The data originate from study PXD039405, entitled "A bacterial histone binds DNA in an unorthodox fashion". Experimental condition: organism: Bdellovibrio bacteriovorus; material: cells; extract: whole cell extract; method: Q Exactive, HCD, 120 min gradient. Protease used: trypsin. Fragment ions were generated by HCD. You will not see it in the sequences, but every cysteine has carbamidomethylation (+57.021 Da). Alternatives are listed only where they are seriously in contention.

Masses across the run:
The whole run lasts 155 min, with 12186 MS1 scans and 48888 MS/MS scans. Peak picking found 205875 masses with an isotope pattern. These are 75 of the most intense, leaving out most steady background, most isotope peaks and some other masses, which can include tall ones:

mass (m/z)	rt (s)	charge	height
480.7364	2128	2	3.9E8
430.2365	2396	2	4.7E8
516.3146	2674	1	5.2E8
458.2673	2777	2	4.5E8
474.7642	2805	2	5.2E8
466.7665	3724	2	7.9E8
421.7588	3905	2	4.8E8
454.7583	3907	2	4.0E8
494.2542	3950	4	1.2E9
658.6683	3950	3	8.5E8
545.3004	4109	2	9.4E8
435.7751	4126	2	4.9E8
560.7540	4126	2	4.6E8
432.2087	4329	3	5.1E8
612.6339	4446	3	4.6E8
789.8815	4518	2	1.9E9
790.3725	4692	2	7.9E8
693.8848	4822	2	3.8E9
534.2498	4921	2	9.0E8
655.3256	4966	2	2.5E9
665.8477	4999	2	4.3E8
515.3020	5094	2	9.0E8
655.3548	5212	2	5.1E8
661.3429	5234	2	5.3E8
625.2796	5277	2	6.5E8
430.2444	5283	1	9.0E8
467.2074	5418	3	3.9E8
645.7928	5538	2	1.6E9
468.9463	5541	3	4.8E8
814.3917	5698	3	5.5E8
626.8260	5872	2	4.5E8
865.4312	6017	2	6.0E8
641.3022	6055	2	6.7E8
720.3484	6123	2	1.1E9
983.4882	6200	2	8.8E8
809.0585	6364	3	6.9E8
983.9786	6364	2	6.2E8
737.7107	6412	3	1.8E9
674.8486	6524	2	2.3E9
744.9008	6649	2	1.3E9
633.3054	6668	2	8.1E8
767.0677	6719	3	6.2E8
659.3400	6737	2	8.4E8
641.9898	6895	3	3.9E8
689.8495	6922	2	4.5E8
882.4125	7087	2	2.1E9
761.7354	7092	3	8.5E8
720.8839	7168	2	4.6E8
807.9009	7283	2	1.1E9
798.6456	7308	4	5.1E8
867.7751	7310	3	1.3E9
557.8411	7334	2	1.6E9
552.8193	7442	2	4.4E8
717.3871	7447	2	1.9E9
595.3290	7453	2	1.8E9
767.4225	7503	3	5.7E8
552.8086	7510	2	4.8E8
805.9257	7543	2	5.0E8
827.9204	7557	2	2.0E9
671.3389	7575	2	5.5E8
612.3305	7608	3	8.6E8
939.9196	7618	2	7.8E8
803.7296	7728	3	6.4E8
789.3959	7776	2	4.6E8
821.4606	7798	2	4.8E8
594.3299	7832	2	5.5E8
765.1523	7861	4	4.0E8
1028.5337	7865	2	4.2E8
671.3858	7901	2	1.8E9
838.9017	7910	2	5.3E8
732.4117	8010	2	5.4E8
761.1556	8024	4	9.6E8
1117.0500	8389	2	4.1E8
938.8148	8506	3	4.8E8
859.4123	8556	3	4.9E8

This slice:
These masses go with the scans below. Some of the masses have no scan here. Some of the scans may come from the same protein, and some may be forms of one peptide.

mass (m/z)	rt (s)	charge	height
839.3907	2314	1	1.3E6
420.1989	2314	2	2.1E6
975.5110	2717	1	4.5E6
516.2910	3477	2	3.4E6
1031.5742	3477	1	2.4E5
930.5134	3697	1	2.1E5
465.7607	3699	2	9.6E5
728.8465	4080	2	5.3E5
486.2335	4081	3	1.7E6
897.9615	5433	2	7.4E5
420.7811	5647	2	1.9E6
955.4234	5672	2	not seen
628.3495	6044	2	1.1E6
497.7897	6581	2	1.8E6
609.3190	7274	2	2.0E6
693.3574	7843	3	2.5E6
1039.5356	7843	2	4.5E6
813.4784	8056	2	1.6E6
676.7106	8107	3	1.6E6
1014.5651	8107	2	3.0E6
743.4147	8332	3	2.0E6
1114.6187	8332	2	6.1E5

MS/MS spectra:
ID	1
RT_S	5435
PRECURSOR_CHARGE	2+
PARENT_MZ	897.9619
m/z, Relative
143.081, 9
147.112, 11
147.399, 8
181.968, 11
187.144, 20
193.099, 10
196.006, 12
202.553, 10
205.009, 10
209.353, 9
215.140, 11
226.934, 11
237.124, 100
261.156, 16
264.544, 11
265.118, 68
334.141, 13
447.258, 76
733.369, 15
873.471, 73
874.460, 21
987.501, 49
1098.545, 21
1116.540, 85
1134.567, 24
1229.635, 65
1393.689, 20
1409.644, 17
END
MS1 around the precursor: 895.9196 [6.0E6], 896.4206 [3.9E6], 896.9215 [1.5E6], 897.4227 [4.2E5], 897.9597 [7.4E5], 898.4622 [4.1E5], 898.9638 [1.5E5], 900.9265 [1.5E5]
Fragment assignments: 147.112 y1; 261.156 y2; 447.258 y4; 873.471 y8; 987.501 y9; 1116.540 y10; 1229.635 y11; 215.140 b2; 1098.545 y10-H2O; 187.144 a2; 237.124 TY-CO internal; 265.118 TY internal
Peptide candidates: {"LTSTYLENPETVSVNK": "very strong, 99%"}
Source protein: ATP-dependent RNA helicase (deaD, Q6MN50)

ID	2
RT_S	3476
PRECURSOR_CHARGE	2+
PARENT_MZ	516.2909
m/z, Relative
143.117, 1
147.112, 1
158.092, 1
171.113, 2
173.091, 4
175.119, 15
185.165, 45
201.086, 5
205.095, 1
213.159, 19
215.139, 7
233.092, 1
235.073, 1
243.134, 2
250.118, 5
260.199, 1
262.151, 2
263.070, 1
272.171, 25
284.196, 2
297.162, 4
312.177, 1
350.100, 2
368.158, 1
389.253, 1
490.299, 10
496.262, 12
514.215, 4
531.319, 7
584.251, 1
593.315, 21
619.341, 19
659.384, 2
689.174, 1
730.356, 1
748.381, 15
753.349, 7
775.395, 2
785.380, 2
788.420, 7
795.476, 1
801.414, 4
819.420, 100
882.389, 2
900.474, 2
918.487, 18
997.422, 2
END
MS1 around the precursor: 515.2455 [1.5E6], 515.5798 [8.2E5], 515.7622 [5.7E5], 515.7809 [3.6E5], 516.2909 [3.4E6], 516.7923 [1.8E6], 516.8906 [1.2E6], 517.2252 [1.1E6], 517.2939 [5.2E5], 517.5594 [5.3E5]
Fragment assignments: 175.119 y1; 389.253 y3; 490.299 y4; 619.341 y5; 748.381 y6; 819.420 y7; 918.487 y8; 213.159 b2; 284.196 b3; 158.092 y1-NH3; 801.414 y7-H2O; 900.474 y8-H2O; 185.165 a2; 143.117 VA-CO internal; 171.113 VA internal; 173.091 AE-CO internal; 201.086 AE internal; 215.139 TL internal
Peptide candidates: {"IVAEETTLR": "very strong, 99%"}
Source protein: Glycoprotein endopeptidase (Bd3788, Q6MGY1)
Likely also present: FGISM(ox)DECPPSHR (3+, m/z 516.89): 205.095 b2; 312.177 y2; 496.262 y4; 593.315 y5; 753.349 y6; 882.389 y7

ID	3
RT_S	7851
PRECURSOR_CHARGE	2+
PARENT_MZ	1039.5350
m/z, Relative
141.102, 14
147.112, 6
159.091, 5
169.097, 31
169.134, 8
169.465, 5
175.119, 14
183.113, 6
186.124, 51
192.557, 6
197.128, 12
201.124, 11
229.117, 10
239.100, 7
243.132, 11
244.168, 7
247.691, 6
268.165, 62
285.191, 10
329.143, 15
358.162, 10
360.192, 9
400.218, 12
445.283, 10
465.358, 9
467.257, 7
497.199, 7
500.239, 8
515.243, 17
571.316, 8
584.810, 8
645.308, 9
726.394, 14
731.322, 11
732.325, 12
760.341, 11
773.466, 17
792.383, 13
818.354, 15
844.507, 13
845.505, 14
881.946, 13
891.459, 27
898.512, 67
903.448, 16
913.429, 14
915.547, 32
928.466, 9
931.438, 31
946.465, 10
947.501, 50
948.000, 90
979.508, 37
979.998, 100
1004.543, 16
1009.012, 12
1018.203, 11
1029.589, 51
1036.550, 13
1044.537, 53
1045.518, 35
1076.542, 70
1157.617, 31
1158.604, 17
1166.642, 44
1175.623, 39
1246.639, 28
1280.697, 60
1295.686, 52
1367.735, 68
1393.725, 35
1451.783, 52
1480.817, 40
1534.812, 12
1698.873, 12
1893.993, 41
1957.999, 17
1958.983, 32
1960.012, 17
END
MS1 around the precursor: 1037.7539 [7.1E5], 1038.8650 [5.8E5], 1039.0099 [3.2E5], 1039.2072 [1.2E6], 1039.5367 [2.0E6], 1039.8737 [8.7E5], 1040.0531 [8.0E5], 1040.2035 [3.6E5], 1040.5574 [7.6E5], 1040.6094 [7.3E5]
Fragment assignments: 175.119 y1; 891.459 y9; 1076.542 y11; 1175.623 y12; 1246.639 y13; 1393.725 y14; 243.132 b2; 358.162 b3; 903.448 b8; 1157.617 y12-H2O; 1158.604 y12-NH3
Peptide candidates: {"LEDIDVFAVGQGPGSFTGIR": "strong, 90%"}
Source protein: Glycoprotein endopeptidase (Bd3788, Q6MGY1)

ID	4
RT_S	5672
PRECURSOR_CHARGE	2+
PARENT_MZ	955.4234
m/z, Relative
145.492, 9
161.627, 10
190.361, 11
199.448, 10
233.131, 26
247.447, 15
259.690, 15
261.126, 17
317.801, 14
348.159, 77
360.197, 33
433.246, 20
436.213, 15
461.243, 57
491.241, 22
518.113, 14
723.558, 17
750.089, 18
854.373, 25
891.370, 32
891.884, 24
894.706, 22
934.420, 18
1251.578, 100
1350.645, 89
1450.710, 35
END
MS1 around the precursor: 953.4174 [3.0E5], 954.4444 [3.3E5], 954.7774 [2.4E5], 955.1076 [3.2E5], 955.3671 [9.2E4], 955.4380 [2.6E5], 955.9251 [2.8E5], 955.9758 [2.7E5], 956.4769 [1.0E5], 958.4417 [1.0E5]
Fragment assignments: nothing assigned
Peptide candidates: unknown

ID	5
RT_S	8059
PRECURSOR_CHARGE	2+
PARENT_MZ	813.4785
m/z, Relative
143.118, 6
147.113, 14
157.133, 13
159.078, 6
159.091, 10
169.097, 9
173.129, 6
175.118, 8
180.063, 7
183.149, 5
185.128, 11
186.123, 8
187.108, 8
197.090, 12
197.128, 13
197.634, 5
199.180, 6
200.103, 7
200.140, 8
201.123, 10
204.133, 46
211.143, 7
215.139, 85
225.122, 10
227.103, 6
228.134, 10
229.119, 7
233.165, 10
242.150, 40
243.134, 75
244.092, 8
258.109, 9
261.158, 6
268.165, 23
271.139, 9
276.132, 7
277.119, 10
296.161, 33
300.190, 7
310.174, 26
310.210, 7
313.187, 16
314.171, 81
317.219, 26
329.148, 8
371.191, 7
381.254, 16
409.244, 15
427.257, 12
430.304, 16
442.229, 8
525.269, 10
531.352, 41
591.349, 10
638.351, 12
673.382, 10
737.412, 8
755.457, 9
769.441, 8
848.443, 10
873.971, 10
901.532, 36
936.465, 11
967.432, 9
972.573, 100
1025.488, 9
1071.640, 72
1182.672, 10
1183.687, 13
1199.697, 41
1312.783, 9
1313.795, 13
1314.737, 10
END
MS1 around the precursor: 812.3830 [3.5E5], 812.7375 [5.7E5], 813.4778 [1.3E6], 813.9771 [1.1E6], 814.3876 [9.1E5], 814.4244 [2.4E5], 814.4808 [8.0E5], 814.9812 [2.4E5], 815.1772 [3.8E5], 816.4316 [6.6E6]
Fragment assignments: 147.113 y1; 204.133 y2; 317.219 y3; 430.304 y4; 531.352 y5; 901.532 y8; 972.573 y9; 1071.640 y10; 1199.697 y11; 1312.783 y12; 243.134 b2; 314.171 b3; 427.257 b4; 186.123 y2-H2O; 187.108 y2-NH3; 300.190 y3-NH3; 1182.672 y11-NH3; 591.349 y11-H2O²⁺; 225.122 b2-H2O; 296.161 b3-H2O; 409.244 b4-H2O; 215.139 a2; 157.133 LA-CO internal; 185.128 LA internal; 200.140 QV-CO internal; 228.134 QV internal; 242.150 LQ internal; 258.109 EQ internal; 313.187 ALQ internal; 329.148 AEQ internal; 371.191 EQL internal; 442.229 AEQL internal; 1313.795 y12 isotope
Peptide candidates: {"ELALQVAEQLTLLGK": "very strong, 99%"}
Source protein: ATP-dependent RNA helicase (deaD, Q6MN50)

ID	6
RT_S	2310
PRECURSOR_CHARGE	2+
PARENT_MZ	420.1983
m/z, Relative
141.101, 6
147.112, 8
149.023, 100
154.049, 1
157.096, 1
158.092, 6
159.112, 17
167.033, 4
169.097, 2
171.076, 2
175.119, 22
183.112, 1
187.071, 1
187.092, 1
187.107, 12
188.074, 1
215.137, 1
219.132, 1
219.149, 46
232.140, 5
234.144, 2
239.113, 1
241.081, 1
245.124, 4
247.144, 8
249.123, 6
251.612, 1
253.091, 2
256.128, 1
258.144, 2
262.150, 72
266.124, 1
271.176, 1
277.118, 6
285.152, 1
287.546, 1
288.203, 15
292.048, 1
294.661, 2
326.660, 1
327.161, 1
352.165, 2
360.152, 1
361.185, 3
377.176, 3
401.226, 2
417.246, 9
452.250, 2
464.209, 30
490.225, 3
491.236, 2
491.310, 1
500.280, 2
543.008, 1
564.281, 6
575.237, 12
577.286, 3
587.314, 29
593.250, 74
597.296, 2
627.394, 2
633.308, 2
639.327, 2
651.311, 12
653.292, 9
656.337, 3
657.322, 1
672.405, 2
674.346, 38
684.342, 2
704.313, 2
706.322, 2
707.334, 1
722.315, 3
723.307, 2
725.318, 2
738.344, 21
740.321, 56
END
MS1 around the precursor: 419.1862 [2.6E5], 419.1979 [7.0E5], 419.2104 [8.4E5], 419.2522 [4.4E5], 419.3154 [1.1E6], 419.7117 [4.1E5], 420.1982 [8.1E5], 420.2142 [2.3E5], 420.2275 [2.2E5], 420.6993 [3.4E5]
Fragment assignments: 175.119 y1; 262.150 y2; 377.176 y3; 464.209 y4; 593.250 y5; 740.321 y6; 247.144 b2; 158.092 y1-NH3; 245.124 y2-NH3; 360.152 y3-NH3; 575.237 y5-H2O; 722.315 y6-H2O; 219.149 a2; 249.123 FE-CO internal; 277.118 FE internal
Peptide candidates: {"VFESDSR": "very strong, 99%"}
Source protein: DedA protein (dedA, Q6MRJ9)

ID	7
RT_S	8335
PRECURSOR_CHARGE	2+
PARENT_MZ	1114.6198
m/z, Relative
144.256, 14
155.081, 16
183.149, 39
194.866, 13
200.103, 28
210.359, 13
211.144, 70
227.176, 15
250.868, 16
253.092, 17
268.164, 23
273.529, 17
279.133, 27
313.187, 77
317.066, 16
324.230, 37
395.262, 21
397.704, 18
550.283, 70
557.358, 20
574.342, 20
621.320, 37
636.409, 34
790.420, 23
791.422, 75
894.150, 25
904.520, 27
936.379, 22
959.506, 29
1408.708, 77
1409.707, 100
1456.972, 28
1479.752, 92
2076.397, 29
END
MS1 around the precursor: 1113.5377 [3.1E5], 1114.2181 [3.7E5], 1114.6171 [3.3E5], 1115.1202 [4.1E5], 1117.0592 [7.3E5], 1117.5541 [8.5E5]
Fragment assignments: 550.283 y6; 621.320 y7; 791.422 y9; 1408.708 y15; 1479.752 y16; 200.103 b2; 313.187 b3; 636.409 b6; 183.149 LP-CO internal; 211.144 LP internal; 227.176 IL internal; 324.230 LPI internal; 1409.707 y15 isotope
Peptide candidates: {"QALPILLAGANDFIGLASTGTGK": "strong, 90%"}
Source protein: ATP-dependent RNA helicase (deaD, Q6MN50)

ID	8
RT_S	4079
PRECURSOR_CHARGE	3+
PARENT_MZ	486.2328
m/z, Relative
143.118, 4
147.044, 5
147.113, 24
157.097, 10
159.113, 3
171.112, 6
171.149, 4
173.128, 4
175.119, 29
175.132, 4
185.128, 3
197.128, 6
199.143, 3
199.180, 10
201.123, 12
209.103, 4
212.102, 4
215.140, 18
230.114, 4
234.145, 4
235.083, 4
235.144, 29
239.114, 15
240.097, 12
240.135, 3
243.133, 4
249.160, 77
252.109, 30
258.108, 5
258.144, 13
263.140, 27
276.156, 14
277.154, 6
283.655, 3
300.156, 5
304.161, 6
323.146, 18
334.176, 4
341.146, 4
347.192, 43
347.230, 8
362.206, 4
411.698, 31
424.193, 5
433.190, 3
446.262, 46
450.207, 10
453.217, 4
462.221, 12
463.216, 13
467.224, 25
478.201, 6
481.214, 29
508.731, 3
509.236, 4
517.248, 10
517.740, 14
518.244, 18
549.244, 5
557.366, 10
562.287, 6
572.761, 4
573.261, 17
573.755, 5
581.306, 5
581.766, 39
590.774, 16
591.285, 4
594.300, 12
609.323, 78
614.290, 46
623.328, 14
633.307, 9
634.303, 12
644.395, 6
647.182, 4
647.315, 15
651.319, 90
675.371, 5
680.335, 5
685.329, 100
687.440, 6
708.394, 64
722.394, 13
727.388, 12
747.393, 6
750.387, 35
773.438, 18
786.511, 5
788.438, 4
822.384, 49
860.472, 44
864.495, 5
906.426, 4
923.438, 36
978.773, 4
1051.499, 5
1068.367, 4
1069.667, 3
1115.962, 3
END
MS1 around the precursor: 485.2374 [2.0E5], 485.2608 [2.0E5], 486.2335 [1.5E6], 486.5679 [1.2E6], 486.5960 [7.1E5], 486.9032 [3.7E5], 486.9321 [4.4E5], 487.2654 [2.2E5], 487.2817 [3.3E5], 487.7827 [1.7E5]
Fragment assignments: 175.119 y1; 304.161 y2; 467.224 y3; 614.290 y4; 685.329 y5; 822.384 y6; 411.698 y6²⁺; 923.438 y7; 462.221 y7²⁺; 1051.499 y8; 590.774 y9²⁺; 647.315 y10²⁺; 277.154 b2; 453.217 y7-H2O²⁺; 517.248 y8-H2O²⁺; 517.740 y8-NH3²⁺; 581.766 y9-H2O²⁺; 249.160 a2; 518.244 y8-NH3²⁺ isotope
Peptide candidates: {"YLEQTHAFYER": "very strong, 99%"}
Source protein: DedA protein (dedA, Q6MRJ9)
Likely also present: NHATGLGVVYVAEK (3+, m/z 486.60): 147.113 y1; 252.109 b2; 276.156 y2; 323.146 b3; 347.192 y3; 424.193 b4; 446.262 y4; 481.214 b5; 594.300 b6; 609.323 y5; 651.319 b7; 708.394 y6; 750.387 b8

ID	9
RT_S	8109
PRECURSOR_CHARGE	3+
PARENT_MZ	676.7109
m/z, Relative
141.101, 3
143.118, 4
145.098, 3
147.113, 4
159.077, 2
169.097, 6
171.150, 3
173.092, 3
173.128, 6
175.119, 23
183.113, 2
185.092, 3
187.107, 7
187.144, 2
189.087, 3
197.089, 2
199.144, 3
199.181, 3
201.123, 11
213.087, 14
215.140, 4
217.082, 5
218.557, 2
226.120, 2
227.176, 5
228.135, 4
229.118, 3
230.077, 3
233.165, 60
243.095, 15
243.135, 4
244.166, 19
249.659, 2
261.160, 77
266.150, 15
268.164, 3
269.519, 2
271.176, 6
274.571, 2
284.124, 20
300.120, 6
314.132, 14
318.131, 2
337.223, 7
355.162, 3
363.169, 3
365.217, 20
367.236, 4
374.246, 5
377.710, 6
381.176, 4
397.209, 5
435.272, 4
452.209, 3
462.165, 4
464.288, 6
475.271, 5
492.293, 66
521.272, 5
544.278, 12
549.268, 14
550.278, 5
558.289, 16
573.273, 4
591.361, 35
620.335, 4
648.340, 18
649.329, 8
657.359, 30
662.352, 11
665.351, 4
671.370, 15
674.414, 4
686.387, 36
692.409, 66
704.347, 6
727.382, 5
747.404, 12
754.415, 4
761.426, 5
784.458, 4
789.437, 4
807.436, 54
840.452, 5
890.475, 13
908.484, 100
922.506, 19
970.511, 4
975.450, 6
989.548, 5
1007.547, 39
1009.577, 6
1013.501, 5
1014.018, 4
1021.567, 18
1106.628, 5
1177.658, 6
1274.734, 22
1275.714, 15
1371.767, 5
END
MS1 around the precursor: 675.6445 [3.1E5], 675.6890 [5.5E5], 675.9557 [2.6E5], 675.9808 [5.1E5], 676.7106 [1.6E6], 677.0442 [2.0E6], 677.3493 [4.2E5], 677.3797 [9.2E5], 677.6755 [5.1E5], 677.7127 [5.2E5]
Fragment assignments: 175.119 y1; 435.272 y3; 492.293 y4; 591.361 y5; 692.409 y6; 807.436 y7; 908.484 y8; 1007.547 y9; 1106.628 y10; 1177.658 y11; 1371.767 y13; 686.387 y13²⁺; 261.160 b2; 374.246 b3; 657.359 b6; 754.415 b7; 922.506 b9; 1021.567 b10; 271.176 y2-NH3; 475.271 y4-NH3; 890.475 y8-H2O; 989.548 y9-H2O; 233.165 a2; 141.101 AP-CO internal; 169.097 AP internal; 171.150 VV-CO internal; 173.128 VT-CO internal; 183.113 VT-H2O internal; 185.092 PD-CO internal; 189.087 TD-CO internal; 199.144 VV internal; 201.123 VT internal; 213.087 PD internal; 217.082 TD internal; 266.150 APP internal; 268.164 PAV internal; 284.124 PDA internal; 300.120 TDT-H2O internal; 318.131 TDT internal; 365.217 PPAV internal; 367.236 PAVV internal; 381.176 PDAP internal; 397.209 LPDA internal; 464.288 PPAVV internal; 549.268 PDAPPA internal
Peptide candidates: {"IFLPDAPPAVVTDTVGFIR": "very strong, 99%"}
Source protein: GTPase HflX (hflX, Q6MM17)
Likely also present: M(ox)ADQISDGILDAILAQDPK (3+, m/z 677.34): 147.113 y1; 244.166 y2; 462.165 b4; 558.289 y5; 671.370 y6; 784.458 y7

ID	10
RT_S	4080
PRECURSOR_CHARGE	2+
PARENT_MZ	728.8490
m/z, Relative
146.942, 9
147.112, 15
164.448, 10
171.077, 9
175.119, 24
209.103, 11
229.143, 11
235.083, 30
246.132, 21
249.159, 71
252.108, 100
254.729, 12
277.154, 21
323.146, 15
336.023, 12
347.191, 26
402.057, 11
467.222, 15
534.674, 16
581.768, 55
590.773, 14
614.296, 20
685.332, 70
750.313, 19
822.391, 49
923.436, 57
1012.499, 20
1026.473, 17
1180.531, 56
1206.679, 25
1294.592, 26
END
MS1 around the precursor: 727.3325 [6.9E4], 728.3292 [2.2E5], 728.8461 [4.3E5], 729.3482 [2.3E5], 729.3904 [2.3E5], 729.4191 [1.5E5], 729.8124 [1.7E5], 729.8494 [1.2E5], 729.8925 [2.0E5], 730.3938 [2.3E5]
Same neutral mass as scan 8, at another charge and at about the same time. The peaks in common include that scan's b2, y1, y3, y4, y5, y6, y7 and y9²⁺.
Fragment assignments: 175.119 y1; 467.222 y3; 614.296 y4; 685.332 y5; 822.391 y6; 923.436 y7; 1180.531 y9; 590.773 y9²⁺; 277.154 b2; 581.768 y9-H2O²⁺; 249.159 a2; 209.103 HA internal
Peptide candidates: {"YLEQTHAFYER": "very strong, 99%"}
Source protein: DedA protein (dedA, Q6MRJ9)

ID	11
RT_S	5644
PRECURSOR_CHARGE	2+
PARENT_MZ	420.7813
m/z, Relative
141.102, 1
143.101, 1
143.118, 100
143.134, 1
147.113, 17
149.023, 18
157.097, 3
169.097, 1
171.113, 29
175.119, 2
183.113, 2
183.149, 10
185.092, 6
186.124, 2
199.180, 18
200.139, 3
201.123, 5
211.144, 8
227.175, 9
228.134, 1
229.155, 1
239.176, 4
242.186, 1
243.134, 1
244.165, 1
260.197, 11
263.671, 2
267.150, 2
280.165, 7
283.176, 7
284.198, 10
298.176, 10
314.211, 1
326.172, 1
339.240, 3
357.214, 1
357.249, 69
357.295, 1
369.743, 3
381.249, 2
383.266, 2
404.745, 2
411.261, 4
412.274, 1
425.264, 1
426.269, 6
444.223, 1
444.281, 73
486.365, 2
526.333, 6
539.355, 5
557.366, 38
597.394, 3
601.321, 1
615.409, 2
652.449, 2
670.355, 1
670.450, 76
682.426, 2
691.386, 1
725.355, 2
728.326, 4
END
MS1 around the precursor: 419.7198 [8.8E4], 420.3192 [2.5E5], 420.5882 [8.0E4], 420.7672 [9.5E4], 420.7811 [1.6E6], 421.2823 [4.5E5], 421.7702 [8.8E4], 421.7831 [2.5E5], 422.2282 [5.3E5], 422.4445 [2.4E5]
Fragment assignments: 147.113 y1; 260.197 y2; 357.249 y3; 444.281 y4; 557.366 y5; 670.450 y6; 171.113 b2; 284.198 b3; 242.186 y2-H2O; 339.240 y3-H2O; 426.269 y4-H2O; 539.355 y5-H2O; 383.266 y7-H2O²⁺; 143.118 a2; 157.097 SP-CO internal; 183.113 IS-H2O internal; 183.149 PL-CO internal; 185.092 SP internal; 199.180 IL-CO internal; 201.123 IS internal; 211.144 PL internal; 227.175 IL internal; 280.165 ISP-H2O internal; 298.176 ISP internal; 411.261 LISP internal
Peptide candidates: {"GILISPLK": "very strong, 99%"}
Source protein: Glycoprotein endopeptidase (Bd3788, Q6MGY1)

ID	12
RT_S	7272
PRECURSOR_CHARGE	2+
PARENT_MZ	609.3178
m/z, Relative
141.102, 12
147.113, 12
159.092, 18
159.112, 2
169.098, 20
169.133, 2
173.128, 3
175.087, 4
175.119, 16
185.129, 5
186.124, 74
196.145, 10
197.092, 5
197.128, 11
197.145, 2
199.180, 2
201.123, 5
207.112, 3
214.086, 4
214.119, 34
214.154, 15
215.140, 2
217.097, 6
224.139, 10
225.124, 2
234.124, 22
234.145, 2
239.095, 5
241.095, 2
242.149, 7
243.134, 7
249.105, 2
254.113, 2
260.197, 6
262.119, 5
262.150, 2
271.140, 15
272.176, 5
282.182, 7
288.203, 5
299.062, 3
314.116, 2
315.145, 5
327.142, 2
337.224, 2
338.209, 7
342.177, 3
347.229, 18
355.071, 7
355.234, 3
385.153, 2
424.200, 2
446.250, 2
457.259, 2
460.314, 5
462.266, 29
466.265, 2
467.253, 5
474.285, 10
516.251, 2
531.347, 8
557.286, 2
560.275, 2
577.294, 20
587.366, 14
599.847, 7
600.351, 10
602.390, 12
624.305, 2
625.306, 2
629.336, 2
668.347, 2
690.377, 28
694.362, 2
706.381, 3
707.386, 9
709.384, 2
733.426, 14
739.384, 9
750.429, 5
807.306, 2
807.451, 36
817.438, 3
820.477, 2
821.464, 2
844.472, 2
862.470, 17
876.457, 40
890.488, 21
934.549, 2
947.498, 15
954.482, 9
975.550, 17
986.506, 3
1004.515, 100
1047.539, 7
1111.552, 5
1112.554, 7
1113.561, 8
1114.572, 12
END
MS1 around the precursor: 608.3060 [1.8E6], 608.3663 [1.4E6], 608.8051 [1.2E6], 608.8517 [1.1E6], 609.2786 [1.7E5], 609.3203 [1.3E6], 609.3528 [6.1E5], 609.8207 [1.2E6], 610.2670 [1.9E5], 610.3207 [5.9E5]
Fragment assignments: 175.119 y1; 262.150 y2; 462.266 y4; 577.294 y5; 690.377 y6; 876.457 y7; 947.498 y8; 1004.515 y9; 214.119 b2; 271.140 b3; 342.177 b4; 986.506 y9-H2O; 197.092 b2-NH3; 254.113 b3-NH3; 186.124 a2; 173.128 SL-CO internal; 201.123 SL internal; 315.145 GAW internal; 159.092 imm. W
Peptide candidates: {"NVGAWLDSLSR": "very strong, 99%"}
Source protein: GTPase HflX (hflX, Q6MM17)
Likely also present: NFM(ox)GYLWIR (2+, m/z 608.30): 262.119 b2; 288.203 y2; 474.285 y3; 587.366 y4; 750.429 y5; 807.451 y6; 954.482 y7

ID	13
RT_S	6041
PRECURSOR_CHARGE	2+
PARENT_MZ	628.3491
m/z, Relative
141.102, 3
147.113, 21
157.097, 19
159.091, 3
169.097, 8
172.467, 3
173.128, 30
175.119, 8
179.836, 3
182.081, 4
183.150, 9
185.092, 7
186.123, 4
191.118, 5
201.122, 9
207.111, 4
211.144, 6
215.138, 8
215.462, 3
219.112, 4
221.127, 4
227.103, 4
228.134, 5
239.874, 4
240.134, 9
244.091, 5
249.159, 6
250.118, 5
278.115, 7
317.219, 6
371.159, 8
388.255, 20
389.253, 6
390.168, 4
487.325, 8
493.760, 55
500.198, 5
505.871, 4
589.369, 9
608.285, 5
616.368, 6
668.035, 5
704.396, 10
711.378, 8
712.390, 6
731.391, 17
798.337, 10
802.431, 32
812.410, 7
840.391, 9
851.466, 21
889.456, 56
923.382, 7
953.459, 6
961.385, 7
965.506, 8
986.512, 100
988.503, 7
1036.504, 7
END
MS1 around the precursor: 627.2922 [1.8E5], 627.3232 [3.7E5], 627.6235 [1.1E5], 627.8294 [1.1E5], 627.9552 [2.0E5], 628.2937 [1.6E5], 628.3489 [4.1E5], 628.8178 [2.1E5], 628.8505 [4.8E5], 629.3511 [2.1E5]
Fragment assignments: 147.113 y1; 317.219 y3; 388.255 y4; 487.325 y5; 616.368 y6; 731.391 y7; 802.431 y8; 889.456 y9; 986.512 y10; 493.760 y10²⁺; 157.097 b2; 183.150 IP-CO internal; 185.092 PS internal; 211.144 IP internal; 228.134 VAG internal; 500.198 PSADE internal
Peptide candidates: {"GVIPSADEVAGLK": "very strong, 99%"}
Source protein: ATP-dependent RNA helicase (deaD, Q6MN50)

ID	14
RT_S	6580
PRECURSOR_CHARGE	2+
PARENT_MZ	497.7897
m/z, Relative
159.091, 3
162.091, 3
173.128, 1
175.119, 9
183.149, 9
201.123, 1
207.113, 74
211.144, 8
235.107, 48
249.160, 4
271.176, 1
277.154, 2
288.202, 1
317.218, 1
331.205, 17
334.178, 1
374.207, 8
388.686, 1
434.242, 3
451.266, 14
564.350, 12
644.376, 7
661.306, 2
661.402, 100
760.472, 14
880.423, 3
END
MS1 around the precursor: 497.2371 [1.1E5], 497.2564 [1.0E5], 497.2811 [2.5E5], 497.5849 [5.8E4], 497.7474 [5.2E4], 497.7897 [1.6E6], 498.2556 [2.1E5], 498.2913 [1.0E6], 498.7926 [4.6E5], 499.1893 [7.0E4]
Fragment assignments: 175.119 y1; 288.202 y2; 451.266 y3; 564.350 y4; 661.402 y5; 331.205 y5²⁺; 760.472 y6; 235.107 b2; 334.178 b3; 271.176 y2-NH3; 434.242 y3-NH3; 644.376 y5-NH3; 207.113 a2; 183.149 PL-CO internal; 211.144 PL internal; 249.160 LY-CO internal; 277.154 LY internal; 374.207 PLY internal
Peptide candidates: {"SFVPLYIR": "very strong, 99%"}
Source protein: Glycoprotein endopeptidase (Bd3788, Q6MGY1)

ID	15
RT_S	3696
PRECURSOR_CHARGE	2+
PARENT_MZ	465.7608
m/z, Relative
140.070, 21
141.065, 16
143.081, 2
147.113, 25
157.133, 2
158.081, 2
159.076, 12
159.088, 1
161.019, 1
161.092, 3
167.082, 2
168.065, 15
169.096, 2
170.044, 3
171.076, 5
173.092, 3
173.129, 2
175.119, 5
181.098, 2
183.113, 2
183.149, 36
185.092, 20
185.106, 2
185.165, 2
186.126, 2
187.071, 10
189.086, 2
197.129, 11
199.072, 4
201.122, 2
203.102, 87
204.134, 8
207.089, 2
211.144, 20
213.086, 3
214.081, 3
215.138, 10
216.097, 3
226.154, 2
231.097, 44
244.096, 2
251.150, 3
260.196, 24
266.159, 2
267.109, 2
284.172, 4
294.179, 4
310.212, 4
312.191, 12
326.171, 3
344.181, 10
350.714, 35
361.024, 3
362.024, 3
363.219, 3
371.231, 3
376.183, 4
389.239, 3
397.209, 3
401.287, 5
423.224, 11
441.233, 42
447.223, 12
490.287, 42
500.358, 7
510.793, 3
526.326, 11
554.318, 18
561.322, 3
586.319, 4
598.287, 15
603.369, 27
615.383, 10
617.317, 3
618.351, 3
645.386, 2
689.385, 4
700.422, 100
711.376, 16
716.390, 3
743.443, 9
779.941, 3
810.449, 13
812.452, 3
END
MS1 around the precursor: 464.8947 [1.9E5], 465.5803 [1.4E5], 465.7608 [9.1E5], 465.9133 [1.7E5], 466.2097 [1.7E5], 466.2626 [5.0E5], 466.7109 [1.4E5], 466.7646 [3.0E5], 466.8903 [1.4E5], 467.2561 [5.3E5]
Fragment assignments: 147.113 y1; 260.196 y2; 389.239 y3; 490.287 y4; 603.369 y5; 700.422 y6; 350.714 y6²⁺; 231.097 b2; 441.233 b4; 371.231 y3-H2O; 213.086 b2-H2O; 423.224 b4-H2O; 203.102 a2; 183.149 PL-CO internal; 197.129 LT-H2O internal; 211.144 PL internal; 215.138 LT internal; 294.179 PLT-H2O internal; 312.191 PLT internal; 326.171 LTE-H2O internal; 344.181 LTE internal; 554.318 PLTEI internal
Peptide candidates: {"TEPLTEIK": "very strong, 99%"}
Source protein: GTPase HflX (hflX, Q6MM17)

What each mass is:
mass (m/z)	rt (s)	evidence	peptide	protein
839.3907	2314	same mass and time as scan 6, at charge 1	VFESDSR	dedA
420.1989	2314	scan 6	VFESDSR	dedA
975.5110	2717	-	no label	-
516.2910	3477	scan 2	IVAEETTLR	Glycoprotein endopeptidase (Q6MGY1)
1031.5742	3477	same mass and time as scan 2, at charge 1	IVAEETTLR	Glycoprotein endopeptidase (Q6MGY1)
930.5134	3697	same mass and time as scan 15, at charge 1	TEPLTEIK	hflX
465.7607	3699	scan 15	TEPLTEIK	hflX
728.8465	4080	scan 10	YLEQTHAFYER	dedA
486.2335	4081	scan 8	YLEQTHAFYER	dedA
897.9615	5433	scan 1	LTSTYLENPETVSVNK	deaD
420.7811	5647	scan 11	GILISPLK	Glycoprotein endopeptidase (Q6MGY1)
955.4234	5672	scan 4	no label	-
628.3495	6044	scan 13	GVIPSADEVAGLK	deaD
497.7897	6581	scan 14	SFVPLYIR	Glycoprotein endopeptidase (Q6MGY1)
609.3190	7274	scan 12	NVGAWLDSLSR	hflX
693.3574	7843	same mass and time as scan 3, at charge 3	LEDIDVFAVGQGPGSFTGIR	Glycoprotein endopeptidase (Q6MGY1)
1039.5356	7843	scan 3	LEDIDVFAVGQGPGSFTGIR	Glycoprotein endopeptidase (Q6MGY1)
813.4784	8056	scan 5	ELALQVAEQLTLLGK	deaD
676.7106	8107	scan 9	IFLPDAPPAVVTDTVGFIR	hflX
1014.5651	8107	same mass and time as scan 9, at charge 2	IFLPDAPPAVVTDTVGFIR	hflX
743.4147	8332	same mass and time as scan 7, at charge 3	QALPILLAGANDFIGLASTGTGK	deaD
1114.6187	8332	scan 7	QALPILLAGANDFIGLASTGTGK	deaD

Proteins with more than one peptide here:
- Scans 1, 5, 7 and 13: 4 peptides of ATP-dependent RNA helicase (deaD, Q6MN50). These scans cover residues 73-95, 124-138, 243-258 and 417-429 of its 656 residues.
- Scans 2, 3, 11 and 14: 4 peptides of Glycoprotein endopeptidase (Bd3788, Q6MGY1). These scans cover residues 23-31, 54-73, 210-217 and 227-234 of its 234 residues.
- Scans 6, 8 and 10: 2 peptides of DedA protein (dedA, Q6MRJ9). These scans cover residues 108-114 and 120-130 of its 224 residues.
- Scans 9, 12 and 15: 3 peptides of GTPase HflX (hflX, Q6MM17). These scans cover residues 22-29, 141-151 and 245-263 of its 421 residues.